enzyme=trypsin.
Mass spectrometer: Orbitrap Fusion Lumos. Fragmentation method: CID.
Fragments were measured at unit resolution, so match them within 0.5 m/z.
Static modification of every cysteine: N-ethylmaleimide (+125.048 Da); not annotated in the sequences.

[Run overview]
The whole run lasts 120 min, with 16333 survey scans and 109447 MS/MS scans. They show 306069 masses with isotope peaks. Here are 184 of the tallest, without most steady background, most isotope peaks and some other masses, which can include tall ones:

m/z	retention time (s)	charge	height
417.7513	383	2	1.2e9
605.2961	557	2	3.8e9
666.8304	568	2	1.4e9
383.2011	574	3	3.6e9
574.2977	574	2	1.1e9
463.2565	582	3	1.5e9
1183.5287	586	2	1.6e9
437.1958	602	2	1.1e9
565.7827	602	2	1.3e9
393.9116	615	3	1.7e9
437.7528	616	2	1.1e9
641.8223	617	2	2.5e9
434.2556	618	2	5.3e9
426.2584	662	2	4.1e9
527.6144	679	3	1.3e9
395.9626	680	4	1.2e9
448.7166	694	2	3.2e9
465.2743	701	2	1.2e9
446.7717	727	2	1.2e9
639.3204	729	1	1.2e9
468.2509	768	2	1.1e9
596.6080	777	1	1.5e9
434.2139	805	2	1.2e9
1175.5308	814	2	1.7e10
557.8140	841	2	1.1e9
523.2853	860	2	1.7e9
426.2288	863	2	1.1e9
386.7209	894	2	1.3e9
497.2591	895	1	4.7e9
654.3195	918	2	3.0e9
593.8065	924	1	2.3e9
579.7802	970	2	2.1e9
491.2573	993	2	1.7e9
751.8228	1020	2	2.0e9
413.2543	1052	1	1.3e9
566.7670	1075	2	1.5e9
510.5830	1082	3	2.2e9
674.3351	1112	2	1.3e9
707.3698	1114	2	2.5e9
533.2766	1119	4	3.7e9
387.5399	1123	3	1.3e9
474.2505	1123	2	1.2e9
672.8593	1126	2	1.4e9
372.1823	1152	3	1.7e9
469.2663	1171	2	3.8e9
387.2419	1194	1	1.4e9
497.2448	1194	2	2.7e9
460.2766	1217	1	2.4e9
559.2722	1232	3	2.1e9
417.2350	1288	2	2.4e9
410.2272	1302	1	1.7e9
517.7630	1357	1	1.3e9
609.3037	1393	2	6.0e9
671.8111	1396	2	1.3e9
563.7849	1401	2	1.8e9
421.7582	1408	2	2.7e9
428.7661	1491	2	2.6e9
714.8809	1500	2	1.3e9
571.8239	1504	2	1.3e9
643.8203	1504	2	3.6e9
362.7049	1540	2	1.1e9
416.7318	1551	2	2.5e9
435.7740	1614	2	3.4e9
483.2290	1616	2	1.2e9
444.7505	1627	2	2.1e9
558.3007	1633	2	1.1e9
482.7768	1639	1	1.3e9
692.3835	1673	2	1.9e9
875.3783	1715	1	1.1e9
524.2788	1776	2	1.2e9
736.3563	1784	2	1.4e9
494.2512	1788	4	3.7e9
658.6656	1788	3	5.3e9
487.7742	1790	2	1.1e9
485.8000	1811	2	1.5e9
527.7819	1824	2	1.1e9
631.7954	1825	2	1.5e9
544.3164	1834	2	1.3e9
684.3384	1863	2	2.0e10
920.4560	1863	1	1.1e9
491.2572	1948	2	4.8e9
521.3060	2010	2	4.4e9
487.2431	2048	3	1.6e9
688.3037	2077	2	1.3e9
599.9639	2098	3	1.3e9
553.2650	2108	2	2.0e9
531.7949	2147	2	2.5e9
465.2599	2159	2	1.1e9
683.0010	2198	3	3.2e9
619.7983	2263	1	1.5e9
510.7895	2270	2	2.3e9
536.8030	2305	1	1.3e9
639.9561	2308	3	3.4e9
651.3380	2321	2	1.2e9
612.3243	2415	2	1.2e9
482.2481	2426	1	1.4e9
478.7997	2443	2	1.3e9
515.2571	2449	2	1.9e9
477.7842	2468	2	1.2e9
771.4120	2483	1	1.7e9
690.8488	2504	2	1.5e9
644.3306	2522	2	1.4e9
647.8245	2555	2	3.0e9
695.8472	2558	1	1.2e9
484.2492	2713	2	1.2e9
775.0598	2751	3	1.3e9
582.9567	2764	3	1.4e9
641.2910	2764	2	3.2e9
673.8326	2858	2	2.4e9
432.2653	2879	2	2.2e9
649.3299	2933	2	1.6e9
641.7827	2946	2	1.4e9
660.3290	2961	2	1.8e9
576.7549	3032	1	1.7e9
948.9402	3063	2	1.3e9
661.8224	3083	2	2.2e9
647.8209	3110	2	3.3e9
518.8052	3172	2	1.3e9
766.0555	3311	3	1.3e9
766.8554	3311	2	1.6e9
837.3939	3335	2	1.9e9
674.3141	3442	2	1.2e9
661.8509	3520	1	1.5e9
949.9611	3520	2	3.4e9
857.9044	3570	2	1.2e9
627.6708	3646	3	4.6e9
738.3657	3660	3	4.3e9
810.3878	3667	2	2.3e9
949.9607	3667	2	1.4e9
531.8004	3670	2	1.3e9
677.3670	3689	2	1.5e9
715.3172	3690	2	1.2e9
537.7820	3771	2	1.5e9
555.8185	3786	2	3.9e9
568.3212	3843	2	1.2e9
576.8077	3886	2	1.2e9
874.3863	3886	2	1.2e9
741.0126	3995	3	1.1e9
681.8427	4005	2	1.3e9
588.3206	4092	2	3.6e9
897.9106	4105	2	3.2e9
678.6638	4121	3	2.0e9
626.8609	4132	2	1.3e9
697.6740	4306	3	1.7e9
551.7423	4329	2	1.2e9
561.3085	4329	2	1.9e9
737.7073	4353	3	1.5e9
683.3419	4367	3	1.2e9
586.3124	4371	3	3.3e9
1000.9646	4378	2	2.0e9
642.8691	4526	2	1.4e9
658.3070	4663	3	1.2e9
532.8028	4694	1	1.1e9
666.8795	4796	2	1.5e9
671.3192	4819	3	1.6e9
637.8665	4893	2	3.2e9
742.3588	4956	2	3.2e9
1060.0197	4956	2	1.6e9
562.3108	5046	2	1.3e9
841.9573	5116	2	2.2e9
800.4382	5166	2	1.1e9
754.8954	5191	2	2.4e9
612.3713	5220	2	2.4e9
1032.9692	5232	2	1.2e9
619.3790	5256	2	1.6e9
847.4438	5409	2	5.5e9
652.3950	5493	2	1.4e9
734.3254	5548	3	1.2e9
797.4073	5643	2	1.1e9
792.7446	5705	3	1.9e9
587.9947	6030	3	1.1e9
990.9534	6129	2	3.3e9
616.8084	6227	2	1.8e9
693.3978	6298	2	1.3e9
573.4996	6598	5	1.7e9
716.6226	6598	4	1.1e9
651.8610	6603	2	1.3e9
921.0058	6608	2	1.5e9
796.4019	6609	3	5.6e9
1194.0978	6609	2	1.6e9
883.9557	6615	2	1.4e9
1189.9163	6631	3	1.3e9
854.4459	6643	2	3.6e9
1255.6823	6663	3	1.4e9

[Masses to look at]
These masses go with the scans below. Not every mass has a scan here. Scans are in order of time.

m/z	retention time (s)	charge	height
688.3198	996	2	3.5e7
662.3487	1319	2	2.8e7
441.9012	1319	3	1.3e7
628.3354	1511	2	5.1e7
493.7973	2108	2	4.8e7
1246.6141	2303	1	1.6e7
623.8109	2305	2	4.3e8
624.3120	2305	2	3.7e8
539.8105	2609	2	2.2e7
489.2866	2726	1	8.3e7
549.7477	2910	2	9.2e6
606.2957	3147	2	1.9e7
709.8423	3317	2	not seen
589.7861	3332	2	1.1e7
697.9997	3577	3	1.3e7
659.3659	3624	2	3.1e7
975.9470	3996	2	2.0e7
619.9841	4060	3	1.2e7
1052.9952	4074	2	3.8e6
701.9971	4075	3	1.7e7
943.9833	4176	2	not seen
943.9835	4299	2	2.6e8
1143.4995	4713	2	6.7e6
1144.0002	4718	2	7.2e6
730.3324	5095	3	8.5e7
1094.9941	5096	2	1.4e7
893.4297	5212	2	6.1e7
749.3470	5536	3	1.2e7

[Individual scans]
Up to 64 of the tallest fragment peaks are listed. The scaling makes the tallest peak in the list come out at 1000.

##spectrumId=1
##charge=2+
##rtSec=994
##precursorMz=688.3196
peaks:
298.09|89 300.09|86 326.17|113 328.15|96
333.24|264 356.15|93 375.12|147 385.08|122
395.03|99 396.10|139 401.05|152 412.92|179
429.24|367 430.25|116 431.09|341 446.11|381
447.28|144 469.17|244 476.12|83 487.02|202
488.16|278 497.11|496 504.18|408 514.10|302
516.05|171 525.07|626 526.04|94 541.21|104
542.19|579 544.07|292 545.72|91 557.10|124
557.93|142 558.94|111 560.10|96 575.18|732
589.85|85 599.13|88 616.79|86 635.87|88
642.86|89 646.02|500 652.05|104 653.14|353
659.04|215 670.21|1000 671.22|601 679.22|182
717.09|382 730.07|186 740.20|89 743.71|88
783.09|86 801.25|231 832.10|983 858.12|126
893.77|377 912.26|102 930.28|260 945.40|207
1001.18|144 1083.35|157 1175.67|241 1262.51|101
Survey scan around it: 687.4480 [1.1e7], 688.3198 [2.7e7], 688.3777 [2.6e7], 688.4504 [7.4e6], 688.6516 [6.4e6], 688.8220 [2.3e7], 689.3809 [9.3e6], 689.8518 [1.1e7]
Best match: ISDDIDAAEANNK
Certainty: very strong, 99%
Labelled peaks: 298.09 [b3-H2O], 375.12 [y3], 412.92 [b4-H2O], 431.09 [b4], 446.11 [y4], 447.28 [y4 13C], 516.05 [a5], 544.07 [b5], 557.10 [y5-H2O], 575.18 [y5], 646.02 [y6], 659.04 [b6], 679.22 [precursor-H2O^2], 717.09 [y7], 730.07 [b7], 783.09 [b8-H2O], 801.25 [b8], 832.10 [y8], 912.26 [b9-H2O], 930.28 [b9], 945.40 [y9], 1001.18 [b10], 1262.51 [y12]

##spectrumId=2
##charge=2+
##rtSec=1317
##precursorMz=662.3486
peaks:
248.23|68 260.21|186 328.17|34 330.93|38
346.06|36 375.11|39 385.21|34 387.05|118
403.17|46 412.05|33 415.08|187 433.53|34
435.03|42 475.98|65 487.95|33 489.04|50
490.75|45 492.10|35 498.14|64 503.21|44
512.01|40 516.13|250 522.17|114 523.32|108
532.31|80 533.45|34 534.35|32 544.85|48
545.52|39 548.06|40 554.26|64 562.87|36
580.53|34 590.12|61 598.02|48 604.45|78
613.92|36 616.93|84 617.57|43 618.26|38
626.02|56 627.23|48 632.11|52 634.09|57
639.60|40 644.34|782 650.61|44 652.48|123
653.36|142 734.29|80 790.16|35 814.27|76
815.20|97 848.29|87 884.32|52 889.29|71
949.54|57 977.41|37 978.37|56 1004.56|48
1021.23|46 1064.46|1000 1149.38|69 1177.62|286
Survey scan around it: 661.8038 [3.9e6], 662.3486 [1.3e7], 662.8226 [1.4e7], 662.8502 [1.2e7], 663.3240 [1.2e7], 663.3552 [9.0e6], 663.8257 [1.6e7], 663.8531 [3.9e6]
Best match: YRDVSLNTDIK
Certainty: very strong, 99%
Labelled peaks: 260.21 [y2], 375.11 [y3], 435.03 [b3], 516.13 [b4-H2O], 590.12 [y5], 653.36 [precursor-H2O^2], 734.29 [b6], 848.29 [b7], 889.29 [y8], 949.54 [b8], 1004.56 [y9], 1064.46 [b9], 1177.62 [b10]

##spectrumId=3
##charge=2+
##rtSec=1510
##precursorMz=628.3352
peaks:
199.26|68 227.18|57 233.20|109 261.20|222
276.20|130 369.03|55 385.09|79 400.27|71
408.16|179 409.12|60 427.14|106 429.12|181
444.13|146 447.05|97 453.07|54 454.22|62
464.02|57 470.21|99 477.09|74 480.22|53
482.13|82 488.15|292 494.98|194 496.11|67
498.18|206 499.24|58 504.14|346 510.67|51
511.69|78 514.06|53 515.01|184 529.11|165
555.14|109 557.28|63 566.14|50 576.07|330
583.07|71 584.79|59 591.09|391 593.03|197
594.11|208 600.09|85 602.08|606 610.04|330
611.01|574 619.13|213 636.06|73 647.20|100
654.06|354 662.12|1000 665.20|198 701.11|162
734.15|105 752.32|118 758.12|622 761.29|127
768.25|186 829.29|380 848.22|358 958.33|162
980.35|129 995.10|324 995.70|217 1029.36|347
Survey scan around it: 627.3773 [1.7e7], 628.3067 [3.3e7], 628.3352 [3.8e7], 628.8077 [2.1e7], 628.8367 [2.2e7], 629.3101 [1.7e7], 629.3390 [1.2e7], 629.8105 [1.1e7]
Best match: ILAEAGVNPDTR
Certainty: very strong, 99%
Labelled peaks: 227.18 [b2], 427.14 [b4], 470.21 [a5], 480.22 [b5-H2O], 488.15 [y4], 498.18 [b5], 499.24 [b5 13C], 555.14 [b6], 602.08 [y5], 619.13 [precursor-H2O^2], 701.11 [y6], 758.12 [y7], 768.25 [b8], 829.29 [y8], 958.33 [y9], 980.35 [b10], 1029.36 [y10]

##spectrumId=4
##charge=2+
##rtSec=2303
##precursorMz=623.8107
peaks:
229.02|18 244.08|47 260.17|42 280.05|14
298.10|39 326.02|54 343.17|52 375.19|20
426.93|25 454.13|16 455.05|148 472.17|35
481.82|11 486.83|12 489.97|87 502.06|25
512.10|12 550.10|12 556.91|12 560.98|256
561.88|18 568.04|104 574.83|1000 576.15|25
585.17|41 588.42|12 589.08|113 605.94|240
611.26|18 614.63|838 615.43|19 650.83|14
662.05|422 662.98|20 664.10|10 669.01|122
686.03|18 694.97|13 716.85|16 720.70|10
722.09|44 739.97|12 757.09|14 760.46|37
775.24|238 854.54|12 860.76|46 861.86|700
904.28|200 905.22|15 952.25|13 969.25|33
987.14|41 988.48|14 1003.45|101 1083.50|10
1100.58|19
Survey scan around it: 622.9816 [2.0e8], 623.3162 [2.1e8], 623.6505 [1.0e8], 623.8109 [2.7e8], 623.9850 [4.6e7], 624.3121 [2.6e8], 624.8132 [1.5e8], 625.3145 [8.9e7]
Best match: QDVELTADDLK
Certainty: very strong, 99%
Labelled peaks: 244.08 [b2], 260.17 [y2], 326.02 [b3-NH3], 343.17 [b3], 455.05 [b4-NH3], 489.97 [y4], 502.06 [y9^2], 560.98 [y5], 561.88 [y5 13C], 568.04 [b5-NH3], 585.17 [b5], 614.63 [precursor-H2O^2], 662.05 [y6], 662.98 [y6 13C], 669.01 [b6-NH3], 775.24 [y7], 904.28 [y8], 905.22 [y8 13C], 969.25 [b9-H2O], 987.14 [b9], 1003.45 [y9]

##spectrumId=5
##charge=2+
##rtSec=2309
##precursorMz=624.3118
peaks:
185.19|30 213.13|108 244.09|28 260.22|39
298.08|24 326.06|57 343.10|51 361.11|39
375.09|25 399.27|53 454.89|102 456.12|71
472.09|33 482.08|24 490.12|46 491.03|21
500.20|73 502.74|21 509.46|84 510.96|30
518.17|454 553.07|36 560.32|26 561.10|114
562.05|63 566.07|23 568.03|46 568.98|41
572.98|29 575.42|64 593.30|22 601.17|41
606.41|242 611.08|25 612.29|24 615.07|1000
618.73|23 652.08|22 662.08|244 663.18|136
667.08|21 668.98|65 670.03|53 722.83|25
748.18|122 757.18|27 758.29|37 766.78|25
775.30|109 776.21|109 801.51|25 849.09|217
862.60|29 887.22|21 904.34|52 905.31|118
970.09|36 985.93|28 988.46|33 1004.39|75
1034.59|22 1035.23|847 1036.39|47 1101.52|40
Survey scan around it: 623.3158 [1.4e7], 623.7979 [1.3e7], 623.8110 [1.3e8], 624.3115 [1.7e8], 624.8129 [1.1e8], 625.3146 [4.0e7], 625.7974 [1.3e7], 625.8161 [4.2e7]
Best match: QDVELTADDLK selected as M+1
Certainty: very strong, 99%
Labelled peaks: 244.09 [b2], 260.22 [y2], 326.06 [b3-NH3], 343.10 [b3], 375.09 [y3], 454.89 [b4-NH3], 490.12 [y4], 561.10 [y5], 615.07 [precursor-H2O^2], 662.08 [y6], 663.18 [y6 13C], 758.29 [y7-NH3], 775.30 [y7], 887.22 [y8-NH3], 904.34 [y8]

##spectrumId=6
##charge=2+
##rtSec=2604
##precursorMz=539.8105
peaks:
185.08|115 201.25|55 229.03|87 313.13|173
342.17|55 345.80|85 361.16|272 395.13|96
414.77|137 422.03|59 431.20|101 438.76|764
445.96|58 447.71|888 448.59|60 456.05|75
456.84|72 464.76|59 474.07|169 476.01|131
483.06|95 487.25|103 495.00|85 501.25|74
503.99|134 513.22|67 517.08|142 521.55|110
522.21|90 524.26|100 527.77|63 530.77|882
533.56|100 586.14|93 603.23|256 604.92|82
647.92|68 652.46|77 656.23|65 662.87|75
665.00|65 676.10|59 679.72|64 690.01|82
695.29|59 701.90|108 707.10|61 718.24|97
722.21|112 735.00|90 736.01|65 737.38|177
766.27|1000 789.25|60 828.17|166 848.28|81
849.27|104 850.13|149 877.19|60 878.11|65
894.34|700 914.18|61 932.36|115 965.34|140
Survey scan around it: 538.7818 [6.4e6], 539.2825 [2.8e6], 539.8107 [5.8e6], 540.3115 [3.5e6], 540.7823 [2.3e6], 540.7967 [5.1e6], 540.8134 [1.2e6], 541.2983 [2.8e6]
Best match: LAQYEITLK
Certainty: very strong, 99%
Labelled peaks: 185.08 [b2], 313.13 [b3], 361.16 [y3], 438.76 [y7-H2O^2], 447.71 [y7^2], 456.05 [y4-H2O], 474.07 [y4], 476.01 [b4], 483.06 [y8^2], 530.77 [precursor-H2O^2], 586.14 [y5-NH3], 603.23 [y5], 718.24 [b6], 766.27 [y6], 894.34 [y7], 932.36 [b8], 965.34 [y8]

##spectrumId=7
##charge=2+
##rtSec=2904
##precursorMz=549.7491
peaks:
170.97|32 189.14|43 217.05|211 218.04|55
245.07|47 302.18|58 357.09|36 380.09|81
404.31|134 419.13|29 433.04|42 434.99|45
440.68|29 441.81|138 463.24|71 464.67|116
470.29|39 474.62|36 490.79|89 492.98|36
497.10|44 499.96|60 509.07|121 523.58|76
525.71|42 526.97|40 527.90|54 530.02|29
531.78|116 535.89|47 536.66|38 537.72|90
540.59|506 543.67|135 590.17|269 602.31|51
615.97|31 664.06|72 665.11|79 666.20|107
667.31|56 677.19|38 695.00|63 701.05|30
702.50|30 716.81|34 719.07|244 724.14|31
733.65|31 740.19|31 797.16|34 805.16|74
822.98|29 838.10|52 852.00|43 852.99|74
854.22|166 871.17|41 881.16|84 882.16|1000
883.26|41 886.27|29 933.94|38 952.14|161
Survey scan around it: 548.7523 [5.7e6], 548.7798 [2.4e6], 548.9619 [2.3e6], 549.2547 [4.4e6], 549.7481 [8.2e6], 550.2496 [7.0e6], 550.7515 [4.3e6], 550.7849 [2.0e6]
Best match: TDYEWWAK
Certainty: very strong, 99%
Labelled peaks: 217.05 [b2], 380.09 [b3], 404.31 [y3], 441.81 [y6^2], 509.07 [b4], 540.59 [precursor-H2O^2], 590.17 [y4], 677.19 [b5-H2O], 695.00 [b5], 719.07 [y5], 881.16 [b6], 882.16 [y6], 883.26 [y6 13C], 952.14 [b7]

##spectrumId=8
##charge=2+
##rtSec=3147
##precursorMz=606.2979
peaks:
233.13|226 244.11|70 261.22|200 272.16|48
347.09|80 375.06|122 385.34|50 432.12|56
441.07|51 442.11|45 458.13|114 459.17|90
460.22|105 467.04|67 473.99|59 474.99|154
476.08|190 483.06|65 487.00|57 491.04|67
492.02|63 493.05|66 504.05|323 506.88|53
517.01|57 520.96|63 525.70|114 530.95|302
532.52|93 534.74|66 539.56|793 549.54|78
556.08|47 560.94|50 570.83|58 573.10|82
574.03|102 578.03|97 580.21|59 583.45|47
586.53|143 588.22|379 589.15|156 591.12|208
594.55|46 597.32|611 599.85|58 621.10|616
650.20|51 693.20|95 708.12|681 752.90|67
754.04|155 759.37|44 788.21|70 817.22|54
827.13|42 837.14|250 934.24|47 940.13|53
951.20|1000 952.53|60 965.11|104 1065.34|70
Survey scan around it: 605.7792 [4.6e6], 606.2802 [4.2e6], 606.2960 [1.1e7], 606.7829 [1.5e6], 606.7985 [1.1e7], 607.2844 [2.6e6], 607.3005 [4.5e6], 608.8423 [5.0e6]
Best match: FLNESPWYR
Certainty: strong, 95%
Labelled peaks: 233.13 [a2], 347.09 [a3], 375.06 [b3], 476.08 [y7^2 or a4], 487.00 [b4-NH3], 504.05 [b4], 532.52 [y8^2], 573.10 [b5-H2O], 574.03 [b5-NH3], 591.12 [b5], 597.32 [precursor-H2O^2], 621.10 [y4], 708.12 [y5], 837.14 [y6], 934.24 [y7-NH3], 951.20 [y7]

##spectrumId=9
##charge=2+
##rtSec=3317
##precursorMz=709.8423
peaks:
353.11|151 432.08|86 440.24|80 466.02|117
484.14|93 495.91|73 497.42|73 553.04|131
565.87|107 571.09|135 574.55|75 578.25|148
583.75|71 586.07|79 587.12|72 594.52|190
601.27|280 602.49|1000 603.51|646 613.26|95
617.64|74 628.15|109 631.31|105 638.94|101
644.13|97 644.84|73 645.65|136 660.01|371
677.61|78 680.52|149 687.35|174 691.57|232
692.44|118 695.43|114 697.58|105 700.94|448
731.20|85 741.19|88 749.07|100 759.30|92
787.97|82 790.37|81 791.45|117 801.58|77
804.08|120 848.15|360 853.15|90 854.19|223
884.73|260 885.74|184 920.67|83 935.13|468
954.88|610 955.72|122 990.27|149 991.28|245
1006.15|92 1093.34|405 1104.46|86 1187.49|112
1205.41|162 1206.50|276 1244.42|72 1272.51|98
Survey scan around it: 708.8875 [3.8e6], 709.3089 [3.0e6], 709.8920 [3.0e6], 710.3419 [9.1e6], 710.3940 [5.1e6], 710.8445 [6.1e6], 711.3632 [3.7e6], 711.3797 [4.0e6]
Best match: VIISASGMCEAGR
Certainty: very strong, 99%
Labelled peaks: 432.08 [y4], 466.02 [b5-H2O], 484.14 [b5], 553.04 [b6-H2O], 571.09 [b6], 628.15 [b7], 660.01 [y5], 700.94 [precursor-H2O^2], 741.19 [b8-H2O], 759.30 [b8], 848.15 [y7], 935.13 [y8], 1006.15 [y9], 1093.34 [y10], 1187.49 [b11], 1206.50 [y11], 1244.42 [b12]

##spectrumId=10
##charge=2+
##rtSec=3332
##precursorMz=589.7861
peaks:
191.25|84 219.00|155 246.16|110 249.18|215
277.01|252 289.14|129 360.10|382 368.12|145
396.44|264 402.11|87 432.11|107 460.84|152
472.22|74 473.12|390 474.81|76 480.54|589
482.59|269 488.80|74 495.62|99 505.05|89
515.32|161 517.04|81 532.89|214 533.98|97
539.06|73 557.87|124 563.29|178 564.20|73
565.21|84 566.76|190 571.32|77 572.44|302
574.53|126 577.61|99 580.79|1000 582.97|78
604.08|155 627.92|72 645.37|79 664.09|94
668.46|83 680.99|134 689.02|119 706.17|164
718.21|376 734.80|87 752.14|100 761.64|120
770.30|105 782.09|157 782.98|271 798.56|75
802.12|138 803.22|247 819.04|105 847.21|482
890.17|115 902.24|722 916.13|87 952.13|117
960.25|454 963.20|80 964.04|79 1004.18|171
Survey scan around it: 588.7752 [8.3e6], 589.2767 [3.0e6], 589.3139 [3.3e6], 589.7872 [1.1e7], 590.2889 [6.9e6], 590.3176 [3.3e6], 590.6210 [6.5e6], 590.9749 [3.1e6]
Best match: SMIENMLNAR
Certainty: very strong, 99%
Labelled peaks: 219.00 [b2], 246.16 [y2], 360.10 [y3], 473.12 [y4], 480.54 [y8^2], 580.79 [precursor-H2O^2], 604.08 [y5], 689.02 [b6-NH3], 706.17 [b6], 718.21 [y6], 802.12 [b7-NH3], 819.04 [b7], 847.21 [y7], 916.13 [b8-NH3], 960.25 [y8], 1004.18 [b9]

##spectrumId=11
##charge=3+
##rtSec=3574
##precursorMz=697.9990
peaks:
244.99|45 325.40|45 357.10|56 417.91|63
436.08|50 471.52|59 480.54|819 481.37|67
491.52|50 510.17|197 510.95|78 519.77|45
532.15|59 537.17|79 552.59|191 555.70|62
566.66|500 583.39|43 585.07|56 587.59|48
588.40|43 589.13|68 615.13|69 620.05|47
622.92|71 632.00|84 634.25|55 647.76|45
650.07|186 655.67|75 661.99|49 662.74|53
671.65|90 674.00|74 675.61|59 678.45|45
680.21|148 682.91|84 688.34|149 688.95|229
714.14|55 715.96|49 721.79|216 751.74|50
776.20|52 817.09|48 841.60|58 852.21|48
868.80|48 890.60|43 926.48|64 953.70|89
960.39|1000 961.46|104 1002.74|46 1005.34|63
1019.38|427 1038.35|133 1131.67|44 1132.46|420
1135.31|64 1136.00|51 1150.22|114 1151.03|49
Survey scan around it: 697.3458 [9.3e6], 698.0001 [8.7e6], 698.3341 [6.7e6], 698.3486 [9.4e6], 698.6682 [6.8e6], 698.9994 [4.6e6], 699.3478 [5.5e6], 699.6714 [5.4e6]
Best match: none found

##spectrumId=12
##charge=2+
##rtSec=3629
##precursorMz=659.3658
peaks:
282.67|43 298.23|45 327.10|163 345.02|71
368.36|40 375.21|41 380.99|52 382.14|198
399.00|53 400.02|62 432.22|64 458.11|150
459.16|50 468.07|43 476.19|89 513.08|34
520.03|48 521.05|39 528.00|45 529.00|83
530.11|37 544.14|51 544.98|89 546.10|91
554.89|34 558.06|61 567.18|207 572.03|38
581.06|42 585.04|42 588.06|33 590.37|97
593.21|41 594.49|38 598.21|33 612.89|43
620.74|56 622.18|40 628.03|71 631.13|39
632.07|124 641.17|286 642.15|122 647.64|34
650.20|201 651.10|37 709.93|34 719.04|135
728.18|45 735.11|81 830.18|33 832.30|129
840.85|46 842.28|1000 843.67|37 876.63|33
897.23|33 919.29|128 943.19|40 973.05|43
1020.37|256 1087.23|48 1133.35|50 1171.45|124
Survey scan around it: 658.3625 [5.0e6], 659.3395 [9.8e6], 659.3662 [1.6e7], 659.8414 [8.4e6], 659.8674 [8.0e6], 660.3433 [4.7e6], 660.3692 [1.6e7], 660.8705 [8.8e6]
Best match: ALITSLENTDIK
Certainty: very strong, 99%
Labelled peaks: 375.21 [y3], 458.11 [a5 or y4-H2O], 468.07 [b5-H2O], 476.19 [y4], 567.18 [y10^2], 650.20 [precursor-H2O^2], 728.18 [b7], 832.30 [y7], 842.28 [b8], 919.29 [y8], 1020.37 [y9], 1171.45 [b11]

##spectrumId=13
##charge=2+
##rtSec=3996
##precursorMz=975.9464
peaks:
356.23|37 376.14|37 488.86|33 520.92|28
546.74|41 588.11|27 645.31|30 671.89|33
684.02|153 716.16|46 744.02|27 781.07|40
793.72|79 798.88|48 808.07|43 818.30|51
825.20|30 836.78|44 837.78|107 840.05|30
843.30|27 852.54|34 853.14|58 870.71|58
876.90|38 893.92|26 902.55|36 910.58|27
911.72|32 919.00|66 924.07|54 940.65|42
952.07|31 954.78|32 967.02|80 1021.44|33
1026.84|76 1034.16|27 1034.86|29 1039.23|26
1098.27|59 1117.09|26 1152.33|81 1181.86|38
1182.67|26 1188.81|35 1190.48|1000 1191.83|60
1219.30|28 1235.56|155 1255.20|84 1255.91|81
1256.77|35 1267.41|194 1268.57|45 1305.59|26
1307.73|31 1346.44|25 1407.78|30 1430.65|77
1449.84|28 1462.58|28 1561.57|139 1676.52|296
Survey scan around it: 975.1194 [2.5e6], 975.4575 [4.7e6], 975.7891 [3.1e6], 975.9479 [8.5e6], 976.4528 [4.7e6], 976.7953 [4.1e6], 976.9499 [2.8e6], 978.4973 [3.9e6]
Best match: LPYDVQHADIDYMDQK
Certainty: very strong, 99%
Labelled peaks: 488.86 [b4], 520.92 [y4], 588.11 [b5], 684.02 [y5], 716.16 [b6], 825.20 [a7], 853.14 [b7], 870.71 [y14^2], 924.07 [b8], 967.02 [precursor-H2O^2], 1039.23 [b9], 1098.27 [y9], 1152.33 [b10], 1235.56 [y10], 1267.41 [b11], 1268.57 [b11 13C], 1346.44 [y11-NH3], 1430.65 [b12], 1462.58 [y12], 1561.57 [b13], 1676.52 [b14]

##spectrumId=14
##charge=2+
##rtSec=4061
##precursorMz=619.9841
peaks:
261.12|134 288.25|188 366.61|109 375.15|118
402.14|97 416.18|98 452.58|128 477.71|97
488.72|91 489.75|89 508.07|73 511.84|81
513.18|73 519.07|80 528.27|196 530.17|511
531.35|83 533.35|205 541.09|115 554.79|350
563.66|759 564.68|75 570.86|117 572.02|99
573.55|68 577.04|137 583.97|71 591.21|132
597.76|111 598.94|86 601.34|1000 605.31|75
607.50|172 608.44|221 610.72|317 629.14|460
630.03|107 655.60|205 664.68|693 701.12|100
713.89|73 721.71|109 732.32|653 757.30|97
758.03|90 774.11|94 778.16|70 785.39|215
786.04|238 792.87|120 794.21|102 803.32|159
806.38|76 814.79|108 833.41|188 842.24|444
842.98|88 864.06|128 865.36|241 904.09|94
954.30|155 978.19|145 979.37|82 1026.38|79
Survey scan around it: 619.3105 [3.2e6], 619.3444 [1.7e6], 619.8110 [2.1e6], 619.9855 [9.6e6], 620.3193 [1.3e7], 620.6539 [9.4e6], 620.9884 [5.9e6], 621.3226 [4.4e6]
Best match: unassigned

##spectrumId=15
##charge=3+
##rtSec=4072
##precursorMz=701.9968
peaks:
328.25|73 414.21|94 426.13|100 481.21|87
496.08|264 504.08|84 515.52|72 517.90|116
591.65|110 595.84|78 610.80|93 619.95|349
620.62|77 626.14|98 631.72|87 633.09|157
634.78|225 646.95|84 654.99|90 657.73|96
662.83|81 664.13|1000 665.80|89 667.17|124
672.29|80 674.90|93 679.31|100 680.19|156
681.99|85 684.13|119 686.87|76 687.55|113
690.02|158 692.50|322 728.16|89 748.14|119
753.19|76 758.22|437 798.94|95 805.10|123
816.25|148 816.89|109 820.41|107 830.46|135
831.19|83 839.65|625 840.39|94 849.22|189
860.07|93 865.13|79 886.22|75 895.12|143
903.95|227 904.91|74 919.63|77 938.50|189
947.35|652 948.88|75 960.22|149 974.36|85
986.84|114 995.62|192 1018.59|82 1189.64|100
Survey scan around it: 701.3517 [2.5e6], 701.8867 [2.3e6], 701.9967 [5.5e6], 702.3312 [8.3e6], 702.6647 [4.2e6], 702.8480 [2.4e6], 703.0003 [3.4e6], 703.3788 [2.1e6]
Best match: LPSQYIYGFGETDHSSFR
Certainty: very strong, 99%
Labelled peaks: 426.13 [b4], 496.08 [y4], 591.65 [y10^2], 619.95 [y11^2], 633.09 [y5], 664.13 [y17^3], 684.13 [b6-H2O], 748.14 [y6], 758.22 [y13^2], 805.10 [b14^2], 839.65 [y14^2], 849.22 [y7], 865.13 [b7], 903.95 [y15^2], 947.35 [y16^2], 960.22 [y8-H2O]

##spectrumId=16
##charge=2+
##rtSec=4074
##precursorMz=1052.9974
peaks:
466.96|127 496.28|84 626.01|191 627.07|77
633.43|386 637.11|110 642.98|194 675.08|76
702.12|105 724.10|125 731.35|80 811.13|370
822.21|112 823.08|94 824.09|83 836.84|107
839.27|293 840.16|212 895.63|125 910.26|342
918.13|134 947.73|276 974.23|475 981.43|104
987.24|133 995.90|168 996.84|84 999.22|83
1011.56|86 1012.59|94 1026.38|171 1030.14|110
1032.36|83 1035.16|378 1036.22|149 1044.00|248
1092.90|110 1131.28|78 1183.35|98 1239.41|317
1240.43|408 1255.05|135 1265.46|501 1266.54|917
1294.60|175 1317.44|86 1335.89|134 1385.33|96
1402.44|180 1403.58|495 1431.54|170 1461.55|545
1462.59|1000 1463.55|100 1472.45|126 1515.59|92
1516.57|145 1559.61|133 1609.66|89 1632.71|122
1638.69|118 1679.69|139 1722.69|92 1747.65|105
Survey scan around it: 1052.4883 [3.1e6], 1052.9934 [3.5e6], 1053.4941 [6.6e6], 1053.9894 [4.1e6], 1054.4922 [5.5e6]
Best match: LPSQYIYGFGETDHSSFR selected as M+1
Certainty: very strong, 98%
Labelled peaks: 496.28 [y4], 633.43 [y5], 702.12 [b6], 731.35 [y6-NH3], 995.90 [y17^2], 1035.16 [y9], 1036.22 [y9 13C], 1239.41 [y11], 1402.44 [y12], 1515.59 [y13]

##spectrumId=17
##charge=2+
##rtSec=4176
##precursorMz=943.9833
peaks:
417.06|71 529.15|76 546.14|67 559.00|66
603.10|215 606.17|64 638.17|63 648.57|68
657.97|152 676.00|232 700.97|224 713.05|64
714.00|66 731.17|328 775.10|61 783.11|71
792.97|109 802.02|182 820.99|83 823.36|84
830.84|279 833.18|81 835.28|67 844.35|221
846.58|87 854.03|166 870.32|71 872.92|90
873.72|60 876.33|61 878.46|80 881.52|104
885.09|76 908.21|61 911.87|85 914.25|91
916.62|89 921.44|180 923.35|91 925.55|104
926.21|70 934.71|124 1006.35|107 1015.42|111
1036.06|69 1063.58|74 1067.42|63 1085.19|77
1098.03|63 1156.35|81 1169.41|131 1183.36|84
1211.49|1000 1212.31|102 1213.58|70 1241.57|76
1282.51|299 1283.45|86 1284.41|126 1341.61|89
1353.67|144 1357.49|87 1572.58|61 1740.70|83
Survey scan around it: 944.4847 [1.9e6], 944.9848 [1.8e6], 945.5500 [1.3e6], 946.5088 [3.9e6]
Best match: FDVTAAAPVAAAAGAGDAAAAK
Certainty: very strong, 99%
Labelled peaks: 529.15 [y6-NH3], 546.14 [y6], 603.10 [y7], 606.17 [y15^2], 657.97 [b7-H2O], 676.00 [b7], 731.17 [y9], 802.02 [y10], 844.35 [a9], 870.32 [y21^2], 934.71 [precursor-H2O^2], 1015.42 [y13], 1067.42 [b12-H2O], 1085.19 [b12], 1156.35 [b13], 1211.49 [y15], 1212.31 [y15 13C], 1213.58 [b14], 1282.51 [y16], 1283.45 [y16 13C], 1284.41 [b15], 1341.61 [b16], 1353.67 [y17], 1740.70 [b21]

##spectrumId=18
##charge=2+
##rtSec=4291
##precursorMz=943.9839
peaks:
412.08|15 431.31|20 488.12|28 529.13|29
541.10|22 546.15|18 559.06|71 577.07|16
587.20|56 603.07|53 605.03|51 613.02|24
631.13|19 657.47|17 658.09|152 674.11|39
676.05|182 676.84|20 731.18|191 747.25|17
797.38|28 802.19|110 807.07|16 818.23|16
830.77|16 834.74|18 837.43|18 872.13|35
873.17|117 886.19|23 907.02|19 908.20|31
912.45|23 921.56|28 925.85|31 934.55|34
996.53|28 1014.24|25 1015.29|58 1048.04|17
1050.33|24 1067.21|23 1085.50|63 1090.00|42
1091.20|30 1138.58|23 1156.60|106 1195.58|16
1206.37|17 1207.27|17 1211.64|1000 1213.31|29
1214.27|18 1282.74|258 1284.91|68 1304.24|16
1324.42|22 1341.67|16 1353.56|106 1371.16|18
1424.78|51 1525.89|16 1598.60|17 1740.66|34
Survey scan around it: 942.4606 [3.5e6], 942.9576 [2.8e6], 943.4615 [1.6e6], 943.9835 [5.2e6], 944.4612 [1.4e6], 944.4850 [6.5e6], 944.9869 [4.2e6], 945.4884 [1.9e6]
Same precursor as scan 17, but 2 min later. Recurring here: that scan's y6, y7, y9, y10, y13, y15, y16 and y17.
Best match: FDVTAAAPVAAAAGAGDAAAAK
Certainty: very strong, 99%
Labelled peaks: 529.13 [y6-NH3], 546.15 [y6], 587.20 [b6-H2O], 603.07 [y7], 605.03 [b6], 658.09 [b7-H2O], 674.11 [y8], 676.05 [b7], 731.18 [y9], 802.19 [y10], 872.13 [b9], 873.17 [y11], 1014.24 [b11], 1015.29 [y13], 1067.21 [b12-H2O], 1085.50 [b12], 1138.58 [b13-H2O], 1156.60 [b13], 1211.64 [y15], 1213.31 [b14], 1214.27 [b14 13C], 1282.74 [y16], 1353.56 [y17], 1598.60 [b19], 1740.66 [b21]

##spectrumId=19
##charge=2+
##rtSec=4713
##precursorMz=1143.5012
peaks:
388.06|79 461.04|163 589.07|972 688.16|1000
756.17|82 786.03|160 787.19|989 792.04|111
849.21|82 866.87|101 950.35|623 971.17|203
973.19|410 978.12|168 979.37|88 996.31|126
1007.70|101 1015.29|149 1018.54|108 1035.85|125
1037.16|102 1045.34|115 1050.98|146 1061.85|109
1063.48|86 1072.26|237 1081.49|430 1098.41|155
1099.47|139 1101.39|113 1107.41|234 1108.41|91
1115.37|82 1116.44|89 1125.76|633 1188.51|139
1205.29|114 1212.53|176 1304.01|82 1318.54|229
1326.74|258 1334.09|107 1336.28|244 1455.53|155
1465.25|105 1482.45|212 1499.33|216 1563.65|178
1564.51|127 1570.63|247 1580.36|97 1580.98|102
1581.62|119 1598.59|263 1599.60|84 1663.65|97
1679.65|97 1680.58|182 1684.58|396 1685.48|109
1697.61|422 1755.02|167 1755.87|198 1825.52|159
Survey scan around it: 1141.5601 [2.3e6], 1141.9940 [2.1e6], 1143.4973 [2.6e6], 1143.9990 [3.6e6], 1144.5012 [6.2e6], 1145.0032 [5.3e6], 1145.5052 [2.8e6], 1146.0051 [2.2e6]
Best match: SQEWANDENMMYVVGATQGR
Certainty: very strong, 99%
Labelled peaks: 461.04 [y4], 589.07 [y6], 688.16 [y7], 786.03 [y14^2], 787.19 [y8], 950.35 [y9], 1035.85 [y18^2], 1063.48 [y10-H2O], 1081.49 [y10], 1205.29 [b10], 1212.53 [y11], 1318.54 [b11-H2O], 1326.74 [y12], 1336.28 [b11], 1455.53 [y13], 1482.45 [b12-NH3], 1499.33 [b12], 1570.63 [y14], 1581.62 [b13-NH3], 1598.59 [b13], 1599.60 [b13 13C], 1679.65 [b14-H2O], 1680.58 [b14-NH3], 1684.58 [y15], 1685.48 [y15 13C], 1697.61 [b14], 1755.87 [y16], 1825.52 [b16]

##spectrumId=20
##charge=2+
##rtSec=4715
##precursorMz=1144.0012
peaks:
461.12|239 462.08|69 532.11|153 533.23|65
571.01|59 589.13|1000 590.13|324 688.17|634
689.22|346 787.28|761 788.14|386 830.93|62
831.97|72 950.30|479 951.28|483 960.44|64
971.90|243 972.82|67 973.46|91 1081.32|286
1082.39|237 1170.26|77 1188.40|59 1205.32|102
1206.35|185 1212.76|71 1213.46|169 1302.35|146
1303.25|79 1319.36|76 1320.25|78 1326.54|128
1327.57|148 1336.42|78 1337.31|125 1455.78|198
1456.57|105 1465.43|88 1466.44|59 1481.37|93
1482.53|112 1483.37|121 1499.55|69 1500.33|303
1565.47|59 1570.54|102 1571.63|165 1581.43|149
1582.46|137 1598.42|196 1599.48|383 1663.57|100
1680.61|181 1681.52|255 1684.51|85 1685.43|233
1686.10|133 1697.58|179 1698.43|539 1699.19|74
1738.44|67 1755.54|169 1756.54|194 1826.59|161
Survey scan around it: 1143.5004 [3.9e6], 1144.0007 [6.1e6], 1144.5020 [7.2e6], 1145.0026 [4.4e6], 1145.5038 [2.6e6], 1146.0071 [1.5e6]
Against scan 19, this peptide measures about 1.00 Da heavier. Shared peaks include scan 19's y4, y6, y7, y8, y9 and y10.
Best match: SQEWANDEN(deam)MMYVVGATQGR
Certainty: moderate, 65%
Other contenders: SQEWANDENMMYVVGATQGR selected as M+1, very weak, 20%
Deamidation and a 13C precursor both add about 1 Da.
Labelled peaks for the leading candidate: 461.12 [y4], 462.08 [y4 13C], 532.11 [y5], 533.23 [y5 13C], 571.01 [y6-H2O], 589.13 [y6], 590.13 [y6 13C], 688.17 [y7], 689.22 [y7 13C], 787.28 [y8], 788.14 [y8 13C], 950.30 [y9], 971.90 [y17^2], 1081.32 [y10], 1082.39 [y10 13C], 1188.40 [b10-H2O], 1206.35 [b10], 1319.36 [b11-H2O], 1320.25 [b11-NH3], 1327.57 [y12], 1337.31 [b11], 1483.37 [b12-NH3], 1500.33 [b12], 1571.63 [y14], 1581.43 [b13-H2O], 1582.46 [b13-H2O 13C], 1599.48 [b13], 1681.52 [b14-NH3], 1685.43 [y15], 1698.43 [b14], 1738.44 [b15-NH3], 1755.54 [b15], 1756.54 [y16], 1826.59 [b16]

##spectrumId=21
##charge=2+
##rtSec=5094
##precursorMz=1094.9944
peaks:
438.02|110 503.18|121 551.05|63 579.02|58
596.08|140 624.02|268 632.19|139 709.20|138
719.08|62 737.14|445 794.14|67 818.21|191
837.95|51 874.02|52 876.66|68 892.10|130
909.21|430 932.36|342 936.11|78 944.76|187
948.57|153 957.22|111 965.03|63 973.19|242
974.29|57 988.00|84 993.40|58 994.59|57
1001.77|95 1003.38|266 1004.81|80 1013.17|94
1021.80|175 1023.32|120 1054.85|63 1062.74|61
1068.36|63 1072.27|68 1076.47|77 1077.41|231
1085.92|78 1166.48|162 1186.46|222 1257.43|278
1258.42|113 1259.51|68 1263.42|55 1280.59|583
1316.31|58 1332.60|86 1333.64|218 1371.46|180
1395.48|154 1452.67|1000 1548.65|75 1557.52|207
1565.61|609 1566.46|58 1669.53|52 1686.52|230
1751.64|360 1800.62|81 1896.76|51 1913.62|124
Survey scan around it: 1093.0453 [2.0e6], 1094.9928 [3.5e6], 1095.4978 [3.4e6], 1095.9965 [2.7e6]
Best match: WGGHWLGDNYANWENLEK
Certainty: very strong, 99%
Labelled peaks: 438.02 [b4], 503.18 [y4], 596.08 [a5], 624.02 [b5], 632.19 [y5], 709.20 [a6], 719.08 [b6-H2O], 737.14 [b6], 794.14 [b7], 818.21 [y6], 909.21 [b8], 932.36 [y7], 944.76 [y15^2], 957.22 [b16^2], 973.19 [y16^2], 1001.77 [y17^2], 1003.38 [y8], 1021.80 [b17^2], 1023.32 [b9], 1085.92 [precursor-H2O^2], 1166.48 [y9], 1186.46 [b10], 1257.43 [b11], 1258.42 [b11 13C], 1263.42 [y10-NH3], 1280.59 [y10], 1371.46 [b12], 1395.48 [y11], 1452.67 [y12], 1548.65 [y13-NH3], 1557.52 [b13], 1565.61 [y13], 1566.46 [y13 13C], 1669.53 [b14-NH3], 1686.52 [b14], 1751.64 [y14], 1800.62 [b15], 1896.76 [b16-NH3], 1913.62 [b16]

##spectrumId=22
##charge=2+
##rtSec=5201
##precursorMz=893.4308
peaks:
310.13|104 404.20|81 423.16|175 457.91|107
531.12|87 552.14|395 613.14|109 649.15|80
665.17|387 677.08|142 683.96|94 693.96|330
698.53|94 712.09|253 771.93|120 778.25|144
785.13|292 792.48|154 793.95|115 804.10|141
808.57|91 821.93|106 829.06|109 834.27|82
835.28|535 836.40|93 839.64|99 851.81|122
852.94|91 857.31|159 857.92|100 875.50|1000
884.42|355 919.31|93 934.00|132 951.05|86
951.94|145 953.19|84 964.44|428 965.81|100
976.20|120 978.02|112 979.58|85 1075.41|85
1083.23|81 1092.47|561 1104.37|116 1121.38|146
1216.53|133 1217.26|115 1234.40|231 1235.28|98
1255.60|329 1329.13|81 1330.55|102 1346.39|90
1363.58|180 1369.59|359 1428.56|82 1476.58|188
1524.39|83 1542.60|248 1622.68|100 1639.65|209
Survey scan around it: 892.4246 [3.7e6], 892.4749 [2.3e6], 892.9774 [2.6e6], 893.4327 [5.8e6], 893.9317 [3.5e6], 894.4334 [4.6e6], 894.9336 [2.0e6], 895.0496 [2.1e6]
Best match: DTAENYQEGLLELYK
Certainty: very strong, 99%
Labelled peaks: 310.13 [y2], 423.16 [y3], 531.12 [b5], 552.14 [y4], 665.17 [y5], 677.08 [b6-NH3], 778.25 [y6], 835.28 [y7], 836.40 [y7 13C], 884.42 [precursor-H2O^2], 964.44 [y8], 1092.47 [y9], 1104.37 [b10-NH3], 1121.38 [b10], 1216.53 [b11-H2O], 1234.40 [b11], 1235.28 [b11 13C], 1255.60 [y10], 1346.39 [b12-NH3], 1363.58 [b12], 1369.59 [y11], 1476.58 [b13], 1622.68 [b14-NH3], 1639.65 [b14]

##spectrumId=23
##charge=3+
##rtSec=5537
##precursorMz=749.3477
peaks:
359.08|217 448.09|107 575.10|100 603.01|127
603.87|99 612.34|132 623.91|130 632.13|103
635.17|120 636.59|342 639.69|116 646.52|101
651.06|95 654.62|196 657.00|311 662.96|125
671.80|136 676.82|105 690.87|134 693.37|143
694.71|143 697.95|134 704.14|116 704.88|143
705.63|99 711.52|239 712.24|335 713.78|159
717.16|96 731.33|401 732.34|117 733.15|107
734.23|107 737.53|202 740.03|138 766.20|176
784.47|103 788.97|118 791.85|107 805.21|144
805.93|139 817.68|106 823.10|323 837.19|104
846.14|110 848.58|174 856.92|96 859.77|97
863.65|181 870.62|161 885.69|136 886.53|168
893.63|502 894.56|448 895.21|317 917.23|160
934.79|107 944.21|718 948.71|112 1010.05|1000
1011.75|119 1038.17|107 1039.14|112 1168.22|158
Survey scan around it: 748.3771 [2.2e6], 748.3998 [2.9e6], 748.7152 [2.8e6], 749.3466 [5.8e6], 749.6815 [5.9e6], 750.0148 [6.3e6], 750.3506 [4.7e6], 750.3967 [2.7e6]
Best match: LNMVDAAHLLETDGEYDPDK
Certainty: very strong, 99%
Labelled peaks: 359.08 [y3 or b3], 697.95 [y12^2], 712.24 [b13^2], 766.20 [y6], 805.21 [y7-H2O or b15^2], 823.10 [y7], 837.19 [y15^2], 895.21 [y16^2], 944.21 [y17^2 or b17^2], 1010.05 [y18^2]

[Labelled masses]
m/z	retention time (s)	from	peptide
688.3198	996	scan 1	ISDDIDAAEANNK
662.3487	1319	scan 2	YRDVSLNTDIK
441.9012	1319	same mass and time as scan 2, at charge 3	YRDVSLNTDIK
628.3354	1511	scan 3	ILAEAGVNPDTR
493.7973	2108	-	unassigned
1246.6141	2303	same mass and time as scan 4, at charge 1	QDVELTADDLK
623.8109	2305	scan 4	QDVELTADDLK
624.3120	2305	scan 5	QDVELTADDLK selected as M+1
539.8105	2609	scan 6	LAQYEITLK
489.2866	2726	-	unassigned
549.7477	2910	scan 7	TDYEWWAK
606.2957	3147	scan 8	FLNESPWYR
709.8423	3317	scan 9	VIISASGMCEAGR
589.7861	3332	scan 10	SMIENMLNAR
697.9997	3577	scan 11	unassigned
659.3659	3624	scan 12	ALITSLENTDIK
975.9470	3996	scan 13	LPYDVQHADIDYMDQK
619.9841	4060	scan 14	unassigned
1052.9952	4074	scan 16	LPSQYIYGFGETDHSSFR selected as M+1
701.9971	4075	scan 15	LPSQYIYGFGETDHSSFR
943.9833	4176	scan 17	FDVTAAAPVAAAAGAGDAAAAK
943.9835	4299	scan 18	FDVTAAAPVAAAAGAGDAAAAK
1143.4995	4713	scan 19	SQEWANDENMMYVVGATQGR
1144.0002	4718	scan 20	SQEWANDEN(deam)MMYVVGATQGR (uncertain)
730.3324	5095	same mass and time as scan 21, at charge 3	WGGHWLGDNYANWENLEK
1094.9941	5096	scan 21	WGGHWLGDNYANWENLEK
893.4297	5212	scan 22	DTAENYQEGLLELYK
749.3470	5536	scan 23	LNMVDAAHLLETDGEYDPDK